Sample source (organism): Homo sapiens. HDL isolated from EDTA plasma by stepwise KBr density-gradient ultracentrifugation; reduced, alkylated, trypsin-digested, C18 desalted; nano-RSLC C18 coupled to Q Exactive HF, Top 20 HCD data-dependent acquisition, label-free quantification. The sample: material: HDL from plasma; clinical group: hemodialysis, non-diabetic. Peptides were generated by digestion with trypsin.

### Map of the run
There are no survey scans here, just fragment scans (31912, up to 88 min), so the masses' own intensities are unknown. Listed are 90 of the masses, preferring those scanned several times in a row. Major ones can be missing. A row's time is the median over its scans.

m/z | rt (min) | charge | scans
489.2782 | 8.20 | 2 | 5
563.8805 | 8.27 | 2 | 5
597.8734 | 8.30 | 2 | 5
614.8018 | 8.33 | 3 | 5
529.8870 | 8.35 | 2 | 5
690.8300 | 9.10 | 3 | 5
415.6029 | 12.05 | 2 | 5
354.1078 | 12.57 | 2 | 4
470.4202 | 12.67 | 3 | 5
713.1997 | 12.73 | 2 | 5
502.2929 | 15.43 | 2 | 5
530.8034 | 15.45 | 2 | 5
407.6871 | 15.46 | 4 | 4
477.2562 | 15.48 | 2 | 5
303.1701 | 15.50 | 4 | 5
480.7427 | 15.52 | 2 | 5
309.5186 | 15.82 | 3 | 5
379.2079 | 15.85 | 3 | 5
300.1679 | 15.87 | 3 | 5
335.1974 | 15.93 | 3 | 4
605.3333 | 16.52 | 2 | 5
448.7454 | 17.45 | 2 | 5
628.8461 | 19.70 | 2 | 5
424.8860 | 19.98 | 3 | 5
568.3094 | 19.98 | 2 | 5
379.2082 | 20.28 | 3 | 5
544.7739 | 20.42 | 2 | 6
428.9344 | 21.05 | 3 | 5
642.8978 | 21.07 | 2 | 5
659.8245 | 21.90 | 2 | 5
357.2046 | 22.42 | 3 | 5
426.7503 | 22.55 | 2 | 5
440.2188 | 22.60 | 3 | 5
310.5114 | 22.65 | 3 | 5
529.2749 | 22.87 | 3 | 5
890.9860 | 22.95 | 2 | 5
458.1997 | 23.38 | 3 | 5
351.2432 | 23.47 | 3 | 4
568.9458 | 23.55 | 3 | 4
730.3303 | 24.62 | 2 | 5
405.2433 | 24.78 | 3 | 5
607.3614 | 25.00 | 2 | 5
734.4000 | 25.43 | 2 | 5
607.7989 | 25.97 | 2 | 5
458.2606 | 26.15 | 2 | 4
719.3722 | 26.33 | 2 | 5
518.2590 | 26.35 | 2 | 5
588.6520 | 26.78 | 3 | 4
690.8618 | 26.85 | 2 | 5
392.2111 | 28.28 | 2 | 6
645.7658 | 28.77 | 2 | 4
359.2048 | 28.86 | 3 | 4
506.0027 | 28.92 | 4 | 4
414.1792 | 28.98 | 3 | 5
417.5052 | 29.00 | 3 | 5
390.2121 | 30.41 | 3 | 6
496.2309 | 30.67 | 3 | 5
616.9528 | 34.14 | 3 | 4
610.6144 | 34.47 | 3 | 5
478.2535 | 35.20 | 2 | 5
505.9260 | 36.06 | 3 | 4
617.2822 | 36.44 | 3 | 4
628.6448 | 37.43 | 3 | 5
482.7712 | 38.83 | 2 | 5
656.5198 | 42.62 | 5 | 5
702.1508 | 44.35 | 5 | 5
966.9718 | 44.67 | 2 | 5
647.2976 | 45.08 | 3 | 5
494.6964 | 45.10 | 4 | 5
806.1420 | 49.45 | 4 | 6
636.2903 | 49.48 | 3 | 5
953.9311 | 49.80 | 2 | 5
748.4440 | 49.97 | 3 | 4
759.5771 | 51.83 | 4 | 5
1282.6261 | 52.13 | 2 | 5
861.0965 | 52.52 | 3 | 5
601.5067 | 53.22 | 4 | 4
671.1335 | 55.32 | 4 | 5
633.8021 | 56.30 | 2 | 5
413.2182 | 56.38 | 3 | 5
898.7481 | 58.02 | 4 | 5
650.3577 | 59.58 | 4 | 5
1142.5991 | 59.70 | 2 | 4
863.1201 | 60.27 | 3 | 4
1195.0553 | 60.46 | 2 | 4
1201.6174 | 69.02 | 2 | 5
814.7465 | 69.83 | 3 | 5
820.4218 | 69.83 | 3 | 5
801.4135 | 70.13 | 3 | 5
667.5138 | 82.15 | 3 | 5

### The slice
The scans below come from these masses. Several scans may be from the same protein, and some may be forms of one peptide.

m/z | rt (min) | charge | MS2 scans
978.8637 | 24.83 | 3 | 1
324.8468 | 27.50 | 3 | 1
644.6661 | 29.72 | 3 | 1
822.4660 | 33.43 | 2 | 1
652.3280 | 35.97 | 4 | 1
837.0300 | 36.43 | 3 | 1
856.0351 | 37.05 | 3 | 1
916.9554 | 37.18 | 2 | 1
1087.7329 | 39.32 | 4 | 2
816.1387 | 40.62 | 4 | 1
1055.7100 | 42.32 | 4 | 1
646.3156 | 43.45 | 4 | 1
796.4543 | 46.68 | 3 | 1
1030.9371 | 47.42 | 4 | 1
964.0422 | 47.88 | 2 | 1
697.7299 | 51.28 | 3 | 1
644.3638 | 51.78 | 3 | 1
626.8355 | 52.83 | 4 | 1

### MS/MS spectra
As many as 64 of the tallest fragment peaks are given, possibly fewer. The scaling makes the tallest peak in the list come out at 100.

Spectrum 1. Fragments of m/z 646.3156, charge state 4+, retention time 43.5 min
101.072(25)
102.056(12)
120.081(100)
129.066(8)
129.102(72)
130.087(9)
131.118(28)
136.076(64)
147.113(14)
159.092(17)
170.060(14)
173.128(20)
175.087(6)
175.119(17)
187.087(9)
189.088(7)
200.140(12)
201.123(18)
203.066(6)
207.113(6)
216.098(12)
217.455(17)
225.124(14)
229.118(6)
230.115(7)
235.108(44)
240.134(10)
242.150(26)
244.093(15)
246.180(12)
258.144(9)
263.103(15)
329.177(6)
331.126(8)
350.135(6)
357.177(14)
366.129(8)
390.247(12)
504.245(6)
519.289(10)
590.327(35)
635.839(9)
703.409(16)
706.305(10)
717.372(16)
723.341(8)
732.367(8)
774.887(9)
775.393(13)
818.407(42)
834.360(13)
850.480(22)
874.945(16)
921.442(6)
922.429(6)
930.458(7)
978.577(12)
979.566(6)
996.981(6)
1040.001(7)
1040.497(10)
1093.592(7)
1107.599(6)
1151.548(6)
Proposed peptide: LQDFSDQLSDYYEKFIAESKR (high, 99%)
From: Apolipoprotein B-100 (APOB, P04114)
Peak labels: 101.072 Imm-Q, 102.056 Imm-E, 120.081 Imm-F, 136.076 Imm-Y, 173.128 int LS-CO, 175.119 y1, 201.123 int LS, 203.066 int SD, 207.113 int FS-CO, 216.098 int QD-CO, 225.124 b2-NH3, 235.108 int FS, 240.134 int EK-H2O, 242.150 b2, 244.093 int QD, 258.144 int EK, 263.103 int DF, 329.177 a3, 331.126 int SDQ, 350.135 int DFS, 357.177 b3, 366.129 int SDY, 390.247 y3, 504.245 b4, 519.289 y4, 590.327 y5, 635.839 y10^2, 703.409 y6, 706.305 b6, 717.372 y11^2, 774.887 y12^2, 775.393 y12^2 isotope, 818.407 y13^2, 834.360 b7, 850.480 y7, 874.945 y14^2, 930.458 y15-NH3^2, 978.577 y8, 1040.001 y17^2, 1040.497 y17^2 isotope, 1107.599 y9

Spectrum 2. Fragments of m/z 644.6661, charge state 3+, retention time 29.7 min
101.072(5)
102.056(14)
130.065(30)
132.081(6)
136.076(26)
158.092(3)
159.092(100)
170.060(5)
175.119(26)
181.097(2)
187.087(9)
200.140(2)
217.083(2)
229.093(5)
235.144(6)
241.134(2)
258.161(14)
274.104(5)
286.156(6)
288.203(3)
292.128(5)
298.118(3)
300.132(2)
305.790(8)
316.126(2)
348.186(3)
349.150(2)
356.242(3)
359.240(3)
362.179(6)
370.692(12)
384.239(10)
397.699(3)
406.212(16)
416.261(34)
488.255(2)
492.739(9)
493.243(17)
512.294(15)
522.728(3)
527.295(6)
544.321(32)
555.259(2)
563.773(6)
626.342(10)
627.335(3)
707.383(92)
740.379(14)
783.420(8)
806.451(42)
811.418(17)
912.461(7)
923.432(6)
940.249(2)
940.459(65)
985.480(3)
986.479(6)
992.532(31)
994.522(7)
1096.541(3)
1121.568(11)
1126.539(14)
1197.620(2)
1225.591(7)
Proposed peptide: RNLQNNAEWVYQGAIR (high, 99%)
From: Apolipoprotein B-100 (APOB, P04114)
Peak labels: 101.072 Imm-Q, 102.056 Imm-E, 136.076 Imm-Y, 158.092 y1-NH3, 159.092 Imm-W, 175.119 y1, 229.093 int NN, 258.161 int WV-CO, 286.156 int WV, 288.203 y2, 292.128 int YQ, 298.118 int EW-H2O, 300.132 int NNA, 316.126 int EW, 349.150 int YQG, 356.242 a3, 359.240 y3, 362.179 b6-NH3^2, 370.692 b6^2, 384.239 b3, 397.699 b7-NH3^2, 406.212 b7^2, 416.261 y4, 488.255 y8-NH3^2, 512.294 b4, 527.295 y5-NH3, 544.321 y5, 555.259 b9-NH3^2, 563.773 b9^2, 626.342 b5, 707.383 y6, 740.379 b6, 783.420 a7, 806.451 y7, 811.418 b7, 912.461 a8, 923.432 b8-NH3, 940.459 b8, 992.532 y8, 1121.568 y9, 1126.539 b9

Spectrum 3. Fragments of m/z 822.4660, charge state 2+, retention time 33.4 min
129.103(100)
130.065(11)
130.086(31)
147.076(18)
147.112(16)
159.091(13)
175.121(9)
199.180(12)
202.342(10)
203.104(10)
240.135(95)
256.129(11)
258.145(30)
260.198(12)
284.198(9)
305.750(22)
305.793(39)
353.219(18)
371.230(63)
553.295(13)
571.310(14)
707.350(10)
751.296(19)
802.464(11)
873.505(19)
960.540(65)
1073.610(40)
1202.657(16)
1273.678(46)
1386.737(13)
Proposed peptide: EKIAELSATAQEIIK (high, 99%)
From: Apolipoprotein B-100 (APOB, P04114)
Peak labels: 129.103 y1-H2O, 130.086 y1-NH3, 147.112 y1, 240.135 b2-H2O, 258.145 b2, 260.198 y2, 353.219 b3-H2O, 371.230 b3, 553.295 b5-H2O, 571.310 b5, 802.464 y7, 873.505 y8, 960.540 y9, 1073.610 y10, 1202.657 y11, 1273.678 y12

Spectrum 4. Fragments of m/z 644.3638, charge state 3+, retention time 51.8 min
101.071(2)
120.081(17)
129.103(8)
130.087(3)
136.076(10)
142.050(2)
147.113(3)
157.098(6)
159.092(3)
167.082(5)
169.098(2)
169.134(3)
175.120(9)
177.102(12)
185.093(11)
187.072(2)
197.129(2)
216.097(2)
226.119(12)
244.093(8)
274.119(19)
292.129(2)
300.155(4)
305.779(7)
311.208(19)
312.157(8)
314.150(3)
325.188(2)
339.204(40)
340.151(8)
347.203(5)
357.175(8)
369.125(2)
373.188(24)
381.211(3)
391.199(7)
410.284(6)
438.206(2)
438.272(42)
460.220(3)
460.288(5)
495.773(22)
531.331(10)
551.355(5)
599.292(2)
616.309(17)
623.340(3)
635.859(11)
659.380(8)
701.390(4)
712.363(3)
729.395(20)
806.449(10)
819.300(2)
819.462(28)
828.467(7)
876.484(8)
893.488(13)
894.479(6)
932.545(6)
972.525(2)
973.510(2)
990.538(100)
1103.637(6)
Proposed peptide: (+57.02)-FSVPAGIVIPSFQALTAR (medium, 75%)
From: Apolipoprotein B-100 (APOB, P04114), if the peptide is right
Peak labels: 101.071 Imm-Q, 120.081 Imm-F, 157.098 int PS-CO, 167.082 int PS-H2O, 169.098 int PA, 169.134 int VP-CO, 175.120 y1, 177.102 a1, 185.093 int PS, 197.129 int VP, 226.119 int PAG, 274.119 b2-H2O, 292.129 b2, 325.188 int VPAG, 339.204 int PAGI, 347.203 y3, 373.188 b3-H2O, 391.199 b3, 438.272 int PAGIV, 460.220 int PSFQ, 460.288 y4, 495.773 y9^2, 531.331 y5, 551.355 int PAGIVI, 616.309 b6, 659.380 y6, 729.395 b7, 806.449 y7, 828.467 b8, 893.488 y8, 972.525 y9-H2O, 973.510 y9-NH3, 990.538 y9, 1103.637 y10

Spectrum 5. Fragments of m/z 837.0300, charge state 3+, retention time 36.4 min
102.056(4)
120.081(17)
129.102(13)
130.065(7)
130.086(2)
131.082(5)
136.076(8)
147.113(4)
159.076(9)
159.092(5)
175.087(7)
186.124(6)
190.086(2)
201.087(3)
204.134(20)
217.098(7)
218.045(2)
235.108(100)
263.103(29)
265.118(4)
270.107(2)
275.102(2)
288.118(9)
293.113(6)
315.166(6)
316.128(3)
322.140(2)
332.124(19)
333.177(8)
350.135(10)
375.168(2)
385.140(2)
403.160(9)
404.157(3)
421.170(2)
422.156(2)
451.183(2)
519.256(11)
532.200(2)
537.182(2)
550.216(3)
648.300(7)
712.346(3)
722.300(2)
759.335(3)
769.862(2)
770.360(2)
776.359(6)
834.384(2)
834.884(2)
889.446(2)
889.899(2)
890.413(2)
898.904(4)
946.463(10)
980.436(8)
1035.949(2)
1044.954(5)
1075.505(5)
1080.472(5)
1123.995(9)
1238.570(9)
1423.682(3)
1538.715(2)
Proposed peptide: DFSAEYEEDGKYEGLQEWEGK (high, 99%)
From: Apolipoprotein B-100 (APOB, P04114)
Peak labels: 102.056 Imm-E, 120.081 Imm-F, 129.102 y1-H2O, 130.086 y1-NH3, 131.082 int SA-CO, 136.076 Imm-Y, 147.113 y1, 159.076 int SA, 159.092 Imm-W, 186.124 y2-H2O, 201.087 int AE, 204.134 y2, 235.108 a2, 263.103 b2, 265.118 int EY-CO, 270.107 int SAE-H2O, 275.102 int EY-H2O, 288.118 int SAE, 293.113 int EY, 315.166 y3-H2O, 316.128 int EW, 322.140 a3, 332.124 b3-H2O, 333.177 y3, 350.135 b3, 403.160 b4-H2O, 421.170 b4, 422.156 int EYE, 451.183 int SAEY, 519.256 y4, 532.200 b5-H2O, 537.182 int YEED, 550.216 b5, 648.300 y5, 712.346 y12^2, 759.335 y6-NH3, 769.862 y13^2, 770.360 y13^2 isotope, 776.359 y6, 834.384 y14^2, 834.884 y14^2 isotope, 889.446 y7, 889.899 y15-H2O^2, 898.904 y15^2, 946.463 y8, 980.436 y16^2, 1035.949 y17-H2O^2, 1044.954 y17^2, 1075.505 y9, 1080.472 y18^2, 1123.995 y19^2, 1238.570 y10, 1423.682 y12, 1538.715 y13

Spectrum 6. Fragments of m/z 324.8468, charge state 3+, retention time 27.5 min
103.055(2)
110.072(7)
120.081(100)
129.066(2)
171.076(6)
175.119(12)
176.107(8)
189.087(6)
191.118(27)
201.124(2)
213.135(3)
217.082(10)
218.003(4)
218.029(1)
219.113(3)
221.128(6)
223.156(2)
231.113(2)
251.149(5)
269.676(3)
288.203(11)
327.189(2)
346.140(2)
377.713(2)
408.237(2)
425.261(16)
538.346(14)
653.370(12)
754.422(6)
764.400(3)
Proposed peptide: AFTDLHLR (high, 99%)
From: Apolipoprotein B-100 (APOB, P04114)
Peak labels: 110.072 Imm-H, 120.081 Imm-F, 175.119 y1, 189.087 int TD-CO, 191.118 a2, 213.135 y3^2, 217.082 int TD, 219.113 b2, 223.156 int LH-CO, 251.149 int LH, 269.676 y4^2, 288.203 y2, 327.189 y5^2, 377.713 y6^2, 408.237 y3-NH3, 425.261 y3, 538.346 y4, 653.370 y5, 754.422 y6

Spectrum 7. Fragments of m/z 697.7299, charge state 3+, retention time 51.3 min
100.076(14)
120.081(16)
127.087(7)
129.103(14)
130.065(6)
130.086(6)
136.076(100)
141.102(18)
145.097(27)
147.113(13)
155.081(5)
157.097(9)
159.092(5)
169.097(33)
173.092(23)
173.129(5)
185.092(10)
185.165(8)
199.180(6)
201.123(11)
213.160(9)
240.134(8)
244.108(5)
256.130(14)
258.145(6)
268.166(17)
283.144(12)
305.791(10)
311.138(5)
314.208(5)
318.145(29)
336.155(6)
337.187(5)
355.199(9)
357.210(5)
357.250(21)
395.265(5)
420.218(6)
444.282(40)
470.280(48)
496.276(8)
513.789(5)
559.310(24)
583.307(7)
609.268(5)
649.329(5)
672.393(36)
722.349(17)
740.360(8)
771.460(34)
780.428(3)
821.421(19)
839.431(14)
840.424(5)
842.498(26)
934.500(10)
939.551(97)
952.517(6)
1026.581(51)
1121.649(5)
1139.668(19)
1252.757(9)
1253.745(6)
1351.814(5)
Proposed peptide: ATYFGSIVLLSPAVIDSPLK (high, 99%)
From: Phospholipid transfer protein (PLTP, P55058)
Peak labels: 120.081 Imm-F, 129.103 y1-H2O, 130.086 y1-NH3, 136.076 Imm-Y, 141.102 int PA-CO, 145.097 a2, 147.113 y1, 155.081 b2-H2O, 157.097 int SP-CO, 169.097 int PA, 173.092 b2, 173.129 int SI-CO, 185.092 int SP, 185.165 int IV-CO, 201.123 int SI, 213.160 int IV, 240.134 int GSI-H2O, 256.130 int SPA, 258.145 int GSI, 268.166 int PAV, 283.144 int YF-CO, 311.138 int YF, 314.208 int LLS, 318.145 b3-H2O, 336.155 b3, 355.199 int SPAV, 357.250 y3, 444.282 y4, 470.280 y9^2, 496.276 int PAVID, 559.310 y5, 583.307 int PAVIDS, 609.268 b6-H2O, 672.393 y6, 722.349 b7-H2O, 740.360 b7, 771.460 y7, 821.421 b8-H2O, 839.431 b8, 842.498 y8, 934.500 b9-H2O, 939.551 y9, 952.517 b9, 1026.581 y10, 1121.649 y11-H2O, 1139.668 y11, 1252.757 y12, 1351.814 y13

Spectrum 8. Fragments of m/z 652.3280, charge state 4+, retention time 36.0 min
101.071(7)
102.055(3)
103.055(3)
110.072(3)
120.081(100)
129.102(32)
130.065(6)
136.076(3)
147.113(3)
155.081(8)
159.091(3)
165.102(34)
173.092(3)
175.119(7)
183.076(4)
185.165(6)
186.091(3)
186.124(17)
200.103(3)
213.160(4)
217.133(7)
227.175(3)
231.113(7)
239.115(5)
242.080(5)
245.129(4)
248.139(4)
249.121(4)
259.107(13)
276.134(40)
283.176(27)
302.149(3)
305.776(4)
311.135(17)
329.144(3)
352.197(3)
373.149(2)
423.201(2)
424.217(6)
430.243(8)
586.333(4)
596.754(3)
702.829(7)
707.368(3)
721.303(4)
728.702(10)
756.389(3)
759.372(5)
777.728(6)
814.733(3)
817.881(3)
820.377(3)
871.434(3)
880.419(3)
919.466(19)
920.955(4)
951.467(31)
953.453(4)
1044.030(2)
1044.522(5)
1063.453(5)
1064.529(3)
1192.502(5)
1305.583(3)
Proposed peptide: FQFPGKPGIYTREELC(+57.02)TM(+15.99)FIR (fairly high, 90%)
From: Apolipoprotein B-100 (APOB, P04114)
Peak labels: 101.071 Imm-Q, 102.055 Imm-E, 120.081 Imm-F, 136.076 Imm-Y, 155.081 int PG, 175.119 y1, 186.124 int GK, 217.133 int FP-CO, 245.129 int FP, 248.139 a2, 259.107 b2-NH3, 276.134 b2, 283.176 int PGK, 302.149 int FPG, 423.201 b3, 430.243 int FPGK, 728.702 y18^3, 777.728 y19^3, 817.881 y12^2, 919.466 y15-CH4SO^2, 951.467 y15^2, 1044.030 y17^2

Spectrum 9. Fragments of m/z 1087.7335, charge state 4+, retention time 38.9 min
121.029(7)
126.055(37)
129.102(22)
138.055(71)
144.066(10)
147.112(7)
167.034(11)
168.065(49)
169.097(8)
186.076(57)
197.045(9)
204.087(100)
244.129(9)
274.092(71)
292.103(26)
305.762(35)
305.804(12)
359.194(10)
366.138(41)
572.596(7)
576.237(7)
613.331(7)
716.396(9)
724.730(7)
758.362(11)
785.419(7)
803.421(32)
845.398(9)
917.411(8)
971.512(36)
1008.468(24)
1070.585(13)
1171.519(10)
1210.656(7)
Proposed peptide: KGISTSAASPAVGTVGM(+15.99)DMDEDDDFSKWNFYYSPQSSPDK with an M+1 precursor (low, 40%); or KGISTSAASPAVGTVGMDM(+15.99)DEDDDFSKWNFYYSPQSSPDK with an M+1 precursor (very low, 35%); or KGISTSAASPAVGTVGMDMDEDDDFSKW(+15.99)NFYYSPQSSPDK with an M+1 precursor (very low, 15%)
From: Apolipoprotein B-100 (APOB, P04114)
Peak labels for the first candidate: 129.102 y1-H2O, 147.112 y1, 169.097 b2-NH3, 244.129 y2-H2O, 359.194 y3, 716.396 b8, 758.362 y7, 785.419 b9-H2O, 803.421 b9, 845.398 y8, 917.411 y15^2, 971.512 b11, 1008.468 y9, 1070.585 b12, 1171.519 y10, 1210.656 b14-H2O

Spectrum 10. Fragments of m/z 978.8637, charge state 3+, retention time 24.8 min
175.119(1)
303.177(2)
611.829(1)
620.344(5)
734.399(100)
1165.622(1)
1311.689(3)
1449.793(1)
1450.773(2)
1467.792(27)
Proposed peptide: (+42.01)-C(+57.02)PAGWKLLAMLALVLVVM(+15.99)VWYSISR (low, 55%)
From: Isoform 2 of CMP-N-acetylneuraminate-beta-galactosamide-alpha-2,3-sialyltransferase 4 (ST3GAL4, Q11206-2), if the peptide is right
Peak labels: 175.119 y1, 734.399 b13^2, 1449.793 b13-H2O, 1450.773 b13-NH3, 1467.792 b13

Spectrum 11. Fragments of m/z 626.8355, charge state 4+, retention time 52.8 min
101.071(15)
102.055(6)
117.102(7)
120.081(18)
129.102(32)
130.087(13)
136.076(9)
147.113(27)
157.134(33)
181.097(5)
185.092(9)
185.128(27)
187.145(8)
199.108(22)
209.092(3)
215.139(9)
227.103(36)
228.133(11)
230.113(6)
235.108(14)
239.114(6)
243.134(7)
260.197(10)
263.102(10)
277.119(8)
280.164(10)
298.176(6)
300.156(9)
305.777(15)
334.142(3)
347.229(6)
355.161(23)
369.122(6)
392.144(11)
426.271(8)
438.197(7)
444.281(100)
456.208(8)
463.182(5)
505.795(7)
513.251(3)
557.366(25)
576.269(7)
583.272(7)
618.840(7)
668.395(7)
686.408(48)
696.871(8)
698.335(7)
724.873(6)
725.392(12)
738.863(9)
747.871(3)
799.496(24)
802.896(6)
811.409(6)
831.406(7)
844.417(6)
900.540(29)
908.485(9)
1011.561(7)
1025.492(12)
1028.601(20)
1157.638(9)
Proposed peptide: IADFELPTIIVPEQTIEIPSIK + a calcium ion in place of two protons (+37.947 Da) (site open) (fairly high, 90%)
From: Apolipoprotein B-100 (APOB, P04114)
Peak labels: 101.071 Imm-Q, 102.055 Imm-E, 120.081 Imm-F, 129.102 y1-H2O, 130.087 y1-NH3, 147.113 y1, 157.134 a2, 181.097 int PT-H2O, 185.092 int PS, 185.128 b2, 187.145 int TI-CO, 199.108 int PT, 215.139 int TI, 230.113 int QT, 235.108 int DF-CO, 243.134 int EL, 260.197 y2, 263.102 int DF, 277.119 int FE, 280.164 int IPS-H2O, 298.176 int IPS, 300.156 b3, 334.142 int ADF, 347.229 y3, 392.144 int DFE, 426.271 y4-H2O, 444.281 y4, 463.182 int ADFE, 505.795 y9-H2O^2, 557.366 y5, 576.269 b5, 668.395 y6-H2O, 686.408 y6, 799.496 y7, 900.540 y8, 908.485 y16^2, 1028.601 y9

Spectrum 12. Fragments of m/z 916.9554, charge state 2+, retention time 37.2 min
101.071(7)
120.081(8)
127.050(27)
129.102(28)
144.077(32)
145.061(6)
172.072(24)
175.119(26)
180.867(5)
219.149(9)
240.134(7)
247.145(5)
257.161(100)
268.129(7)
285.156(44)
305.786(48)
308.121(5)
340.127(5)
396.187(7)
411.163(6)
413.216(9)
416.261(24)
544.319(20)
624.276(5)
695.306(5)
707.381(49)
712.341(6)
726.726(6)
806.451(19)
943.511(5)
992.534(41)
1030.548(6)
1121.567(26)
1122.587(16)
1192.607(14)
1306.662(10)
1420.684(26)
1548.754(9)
Compared with scan 2, this peptide measures about 99.08 Da lighter. Recurring here: scan 2's y1, y4, y5, y6, y7, y8 and y9. Shifted by that mass: scan 2's b3 to 285.156 (b2 here), b4 to 413.216 (b3 here), b7 to 712.341 (b6 here).
Proposed peptide: (+57.02)-NLQNNAEWVYQGAIR (medium, 65%)
From: Apolipoprotein B-100 (APOB, P04114), if the peptide is right
Peak labels: 101.071 Imm-Q, 144.077 a1, 172.072 b1, 175.119 y1, 257.161 a2, 268.129 b2-NH3, 285.156 b2, 396.187 b3-NH3, 413.216 b3, 416.261 y4, 544.319 y5, 624.276 b5-NH3, 695.306 b6-NH3, 707.381 y6, 712.341 b6, 806.451 y7, 992.534 y8, 1121.567 y9, 1192.607 y10, 1306.662 y11, 1420.684 y12, 1548.754 y13

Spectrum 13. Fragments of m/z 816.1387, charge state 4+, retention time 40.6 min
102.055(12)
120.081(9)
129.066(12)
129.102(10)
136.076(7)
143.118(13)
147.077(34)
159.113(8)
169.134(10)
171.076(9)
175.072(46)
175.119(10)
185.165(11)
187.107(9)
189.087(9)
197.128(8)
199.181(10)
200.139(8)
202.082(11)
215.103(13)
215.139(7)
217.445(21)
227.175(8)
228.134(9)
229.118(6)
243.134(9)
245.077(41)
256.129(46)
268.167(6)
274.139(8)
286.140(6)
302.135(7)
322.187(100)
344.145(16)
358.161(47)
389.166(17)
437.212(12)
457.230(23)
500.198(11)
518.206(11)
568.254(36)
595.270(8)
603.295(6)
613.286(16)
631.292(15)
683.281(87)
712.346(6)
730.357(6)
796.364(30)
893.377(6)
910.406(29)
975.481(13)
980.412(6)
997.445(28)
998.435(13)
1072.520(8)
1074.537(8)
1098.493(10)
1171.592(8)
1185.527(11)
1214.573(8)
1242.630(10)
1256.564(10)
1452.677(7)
Proposed peptide: unknown

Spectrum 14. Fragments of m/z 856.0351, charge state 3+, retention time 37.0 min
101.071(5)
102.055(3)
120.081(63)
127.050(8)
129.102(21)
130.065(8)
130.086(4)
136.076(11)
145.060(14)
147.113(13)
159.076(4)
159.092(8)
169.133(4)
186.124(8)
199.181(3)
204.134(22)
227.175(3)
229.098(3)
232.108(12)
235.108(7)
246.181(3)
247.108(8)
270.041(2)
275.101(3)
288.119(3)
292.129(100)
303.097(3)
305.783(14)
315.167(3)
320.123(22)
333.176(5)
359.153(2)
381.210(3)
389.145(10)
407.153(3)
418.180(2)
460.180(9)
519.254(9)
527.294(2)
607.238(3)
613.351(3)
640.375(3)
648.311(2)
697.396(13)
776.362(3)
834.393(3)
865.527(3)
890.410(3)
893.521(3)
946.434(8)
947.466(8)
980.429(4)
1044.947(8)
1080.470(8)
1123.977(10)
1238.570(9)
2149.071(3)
Compared with scan 5, the neutral mass is about 57.02 Da heavier. Shared peaks include that scan's y5, y6, y10, y14^2, y16^2, y17^2, y18^2 and y19^2. Shifted by that mass: that scan's b2 to 320.123, b3 to 407.153, b5 to 607.238.
Proposed peptide: (+57.02)-DFSAEYEEDGKYEGLQEWEGK (low, 60%); or D(+57.02)FSAEYEEDGKYEGLQEWEGK (very low, 15%)
From: Apolipoprotein B-100 (APOB, P04114), if the peptide is right
Peak labels for the first candidate: 101.071 Imm-Q, 102.055 Imm-E, 120.081 Imm-F, 129.102 y1-H2O, 130.086 y1-NH3, 136.076 Imm-Y, 145.060 a1, 147.113 y1, 159.076 int SA, 159.092 Imm-W, 186.124 y2-H2O, 204.134 y2, 235.108 int FS, 288.119 int SAE, 292.129 a2, 315.167 y3-H2O, 320.123 b2, 333.176 y3, 389.145 b3-H2O, 407.153 b3, 460.180 b4-H2O, 519.254 y4, 607.238 b5, 648.311 y5, 776.362 y6, 834.393 y14^2, 980.429 y16^2, 1044.947 y17^2, 1080.470 y18^2, 1123.977 y19^2, 1238.570 y10

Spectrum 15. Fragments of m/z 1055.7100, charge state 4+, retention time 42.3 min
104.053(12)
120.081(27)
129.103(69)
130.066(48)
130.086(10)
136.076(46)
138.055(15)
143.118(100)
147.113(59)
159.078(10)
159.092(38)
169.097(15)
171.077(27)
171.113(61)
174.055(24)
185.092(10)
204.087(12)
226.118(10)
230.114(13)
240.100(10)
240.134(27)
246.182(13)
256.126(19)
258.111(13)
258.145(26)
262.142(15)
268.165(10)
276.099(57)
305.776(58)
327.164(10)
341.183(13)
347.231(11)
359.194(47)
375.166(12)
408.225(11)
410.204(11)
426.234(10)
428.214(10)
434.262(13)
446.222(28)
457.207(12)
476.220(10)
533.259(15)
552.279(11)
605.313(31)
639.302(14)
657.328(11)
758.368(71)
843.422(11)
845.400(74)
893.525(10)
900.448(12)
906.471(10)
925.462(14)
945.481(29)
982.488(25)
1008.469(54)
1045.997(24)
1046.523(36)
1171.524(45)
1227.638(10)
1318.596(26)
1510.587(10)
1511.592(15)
Proposed peptide: GISTSAASPAVGTVGMDM(+15.99)DEDDDFSKWNFYYSPQSSPDK with an M+1 precursor (very low, 35%); or GISTSAASPAVGTVGM(+15.99)DMDEDDDFSKWNFYYSPQSSPDK with an M+1 precursor (very low, 35%); or GISTSAASPAVGTVGMDMDEDDDFSKW(+15.99)NFYYSPQSSPDK with an M+1 precursor (very low, 15%)
From: Apolipoprotein B-100 (APOB, P04114)
Peak labels for the first candidate: 104.053 Imm-M, 120.081 Imm-F, 129.103 y1-H2O, 130.086 y1-NH3, 136.076 Imm-Y, 143.118 a2, 147.113 y1, 159.078 int SA, 159.092 Imm-W, 169.097 int PA, 171.113 b2, 185.092 int SP, 226.118 int PQ, 230.114 int SAA, 240.134 b3-H2O, 258.145 b3, 262.142 y2, 268.165 int PAV, 327.164 int AASP, 341.183 b4-H2O, 359.194 b4, 426.234 int PAVGT, 428.214 b5-H2O, 446.222 b5, 533.259 y5, 657.328 b8-H2O, 758.368 y7, 843.422 b10, 845.400 y8, 1008.469 y9, 1171.524 y10, 1318.596 y11, 1510.587 y25^2

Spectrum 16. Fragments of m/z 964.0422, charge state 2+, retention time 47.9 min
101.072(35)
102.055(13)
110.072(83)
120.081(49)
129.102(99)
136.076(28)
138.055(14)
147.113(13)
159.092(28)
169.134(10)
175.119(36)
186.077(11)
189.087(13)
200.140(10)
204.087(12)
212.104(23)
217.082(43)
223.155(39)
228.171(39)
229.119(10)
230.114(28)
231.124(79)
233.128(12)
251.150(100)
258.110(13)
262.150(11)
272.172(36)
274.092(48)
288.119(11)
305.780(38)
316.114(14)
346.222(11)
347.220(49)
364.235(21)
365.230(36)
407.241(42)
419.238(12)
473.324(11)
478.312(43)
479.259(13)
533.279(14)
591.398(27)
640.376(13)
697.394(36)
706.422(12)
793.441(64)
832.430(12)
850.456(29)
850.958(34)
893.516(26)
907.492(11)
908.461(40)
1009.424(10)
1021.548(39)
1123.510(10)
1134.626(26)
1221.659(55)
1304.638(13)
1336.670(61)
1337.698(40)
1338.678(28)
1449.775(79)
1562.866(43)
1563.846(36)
Proposed peptide: VKHLIDSLIDFLNFPR (high, 99%)
From: Apolipoprotein B-100 (APOB, P04114)
Peak labels: 110.072 Imm-H, 120.081 Imm-F, 175.119 y1, 223.155 int HL-CO, 228.171 b2, 229.119 int ID, 251.150 int HL, 272.172 y2, 347.220 b3-H2O, 364.235 int HLI, 365.230 b3, 419.238 y3, 478.312 b4, 479.259 int HLID, 533.279 y4, 591.398 b5, 706.422 b6, 793.441 b7, 850.456 y14^2, 850.958 y14^2 isotope, 908.461 y7, 1021.548 y8, 1134.626 y9, 1221.659 y10, 1336.670 y11, 1449.775 y12, 1562.866 y13

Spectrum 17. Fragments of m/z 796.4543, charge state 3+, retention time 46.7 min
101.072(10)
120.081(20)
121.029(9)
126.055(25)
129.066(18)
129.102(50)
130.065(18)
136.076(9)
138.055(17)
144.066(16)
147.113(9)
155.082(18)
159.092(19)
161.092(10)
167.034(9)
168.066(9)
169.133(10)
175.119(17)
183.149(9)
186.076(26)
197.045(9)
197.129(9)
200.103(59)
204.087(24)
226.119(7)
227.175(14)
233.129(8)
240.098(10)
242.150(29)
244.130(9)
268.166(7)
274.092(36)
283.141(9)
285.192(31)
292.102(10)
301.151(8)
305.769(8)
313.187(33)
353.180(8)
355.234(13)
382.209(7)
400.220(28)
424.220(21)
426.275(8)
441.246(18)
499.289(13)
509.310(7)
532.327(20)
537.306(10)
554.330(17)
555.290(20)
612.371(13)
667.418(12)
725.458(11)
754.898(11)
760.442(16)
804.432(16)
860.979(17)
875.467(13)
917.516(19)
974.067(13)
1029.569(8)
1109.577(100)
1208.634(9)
Proposed peptide: AGALQLLLVGDKVPHDLDMLLR (high, 99%)
From: Phospholipid transfer protein (PLTP, P55058)
Peak labels: 101.072 a2, 129.066 b2, 169.133 int VP-CO, 175.119 y1, 197.129 int VP, 200.103 b3, 227.175 int LL, 242.150 int LQ, 244.130 int DK, 285.192 a4, 301.151 int GDK, 313.187 b4, 355.234 int LQL, 400.220 int VGDK, 424.220 b5-NH3, 441.246 b5, 532.327 y4, 537.306 b6-NH3, 554.330 b6, 555.290 y9^2, 667.418 b7, 754.898 y13^2, 760.442 y6, 804.432 y14^2, 860.979 y15^2, 875.467 y7, 917.516 y16^2, 974.067 y17^2, 1029.569 y18-NH3^2, 1109.577 y9

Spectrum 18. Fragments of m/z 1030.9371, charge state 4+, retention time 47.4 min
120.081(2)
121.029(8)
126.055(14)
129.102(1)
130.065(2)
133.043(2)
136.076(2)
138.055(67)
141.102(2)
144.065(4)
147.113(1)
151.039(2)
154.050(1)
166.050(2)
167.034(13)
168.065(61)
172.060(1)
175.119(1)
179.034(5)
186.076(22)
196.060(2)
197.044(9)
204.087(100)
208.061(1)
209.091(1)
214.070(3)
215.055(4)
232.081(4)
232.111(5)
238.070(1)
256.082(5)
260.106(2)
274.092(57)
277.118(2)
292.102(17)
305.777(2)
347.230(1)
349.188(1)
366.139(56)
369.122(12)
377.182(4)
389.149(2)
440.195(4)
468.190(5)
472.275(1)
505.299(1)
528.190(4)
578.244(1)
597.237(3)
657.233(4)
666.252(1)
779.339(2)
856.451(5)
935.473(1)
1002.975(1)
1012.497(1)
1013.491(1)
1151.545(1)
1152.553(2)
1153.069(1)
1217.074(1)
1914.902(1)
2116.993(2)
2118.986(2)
Proposed peptide: no confident match

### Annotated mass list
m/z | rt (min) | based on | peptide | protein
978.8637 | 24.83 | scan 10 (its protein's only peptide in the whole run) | (+42.01)-C(+57.02)PAGWKLLAMLALVLVVM(+15.99)VWYSISR (uncertain) | ST3GAL4, if the peptide is right (rests on one peptide)
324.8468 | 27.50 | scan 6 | AFTDLHLR | APOB
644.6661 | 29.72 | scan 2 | RNLQNNAEWVYQGAIR | APOB
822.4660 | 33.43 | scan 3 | EKIAELSATAQEIIK | APOB
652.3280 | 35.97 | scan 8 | FQFPGKPGIYTREELC(+57.02)TM(+15.99)FIR | APOB
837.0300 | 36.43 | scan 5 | DFSAEYEEDGKYEGLQEWEGK | APOB
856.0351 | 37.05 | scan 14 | (+57.02)-DFSAEYEEDGKYEGLQEWEGK (uncertain) | APOB, if the peptide is right
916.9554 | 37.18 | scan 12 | (+57.02)-NLQNNAEWVYQGAIR (uncertain) | APOB, if the peptide is right
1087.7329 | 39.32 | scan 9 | KGISTSAASPAVGTVGM(+15.99)DMDEDDDFSKWNFYYSPQSSPDK with an M+1 precursor (site uncertain) | APOB
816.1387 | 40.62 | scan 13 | not assigned | -
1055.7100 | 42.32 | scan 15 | GISTSAASPAVGTVGMDM(+15.99)DEDDDFSKWNFYYSPQSSPDK with an M+1 precursor (site uncertain) | APOB
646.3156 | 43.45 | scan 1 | LQDFSDQLSDYYEKFIAESKR | APOB
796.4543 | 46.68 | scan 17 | AGALQLLLVGDKVPHDLDMLLR | PLTP
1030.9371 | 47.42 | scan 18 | not assigned | -
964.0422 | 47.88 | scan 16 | VKHLIDSLIDFLNFPR | APOB
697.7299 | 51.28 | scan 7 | ATYFGSIVLLSPAVIDSPLK | PLTP
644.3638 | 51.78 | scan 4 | (+57.02)-FSVPAGIVIPSFQALTAR (uncertain) | APOB, if the peptide is right
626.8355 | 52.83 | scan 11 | IADFELPTIIVPEQTIEIPSIK with a calcium ion in place of two protons (+37.947 Da) (unlocalised) | APOB

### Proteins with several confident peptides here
- Scans 1, 2, 3, 5, 6, 8, 9, 11, 15 and 16: 10 peptides of Apolipoprotein B-100 (APOB, P04114). These scans cover residues 3847-3868, 3953-3973, 3982-3989, 3995-4034, 4106-4121, 4186-4222, 4464-4478 and 4499-4519 of its 4563 residues. Scans 4, 12 and 14 may belong here too.
- Scans 7 and 17: 2 peptides of Phospholipid transfer protein (PLTP, P55058). These scans cover residues 283-324 of its 493 residues.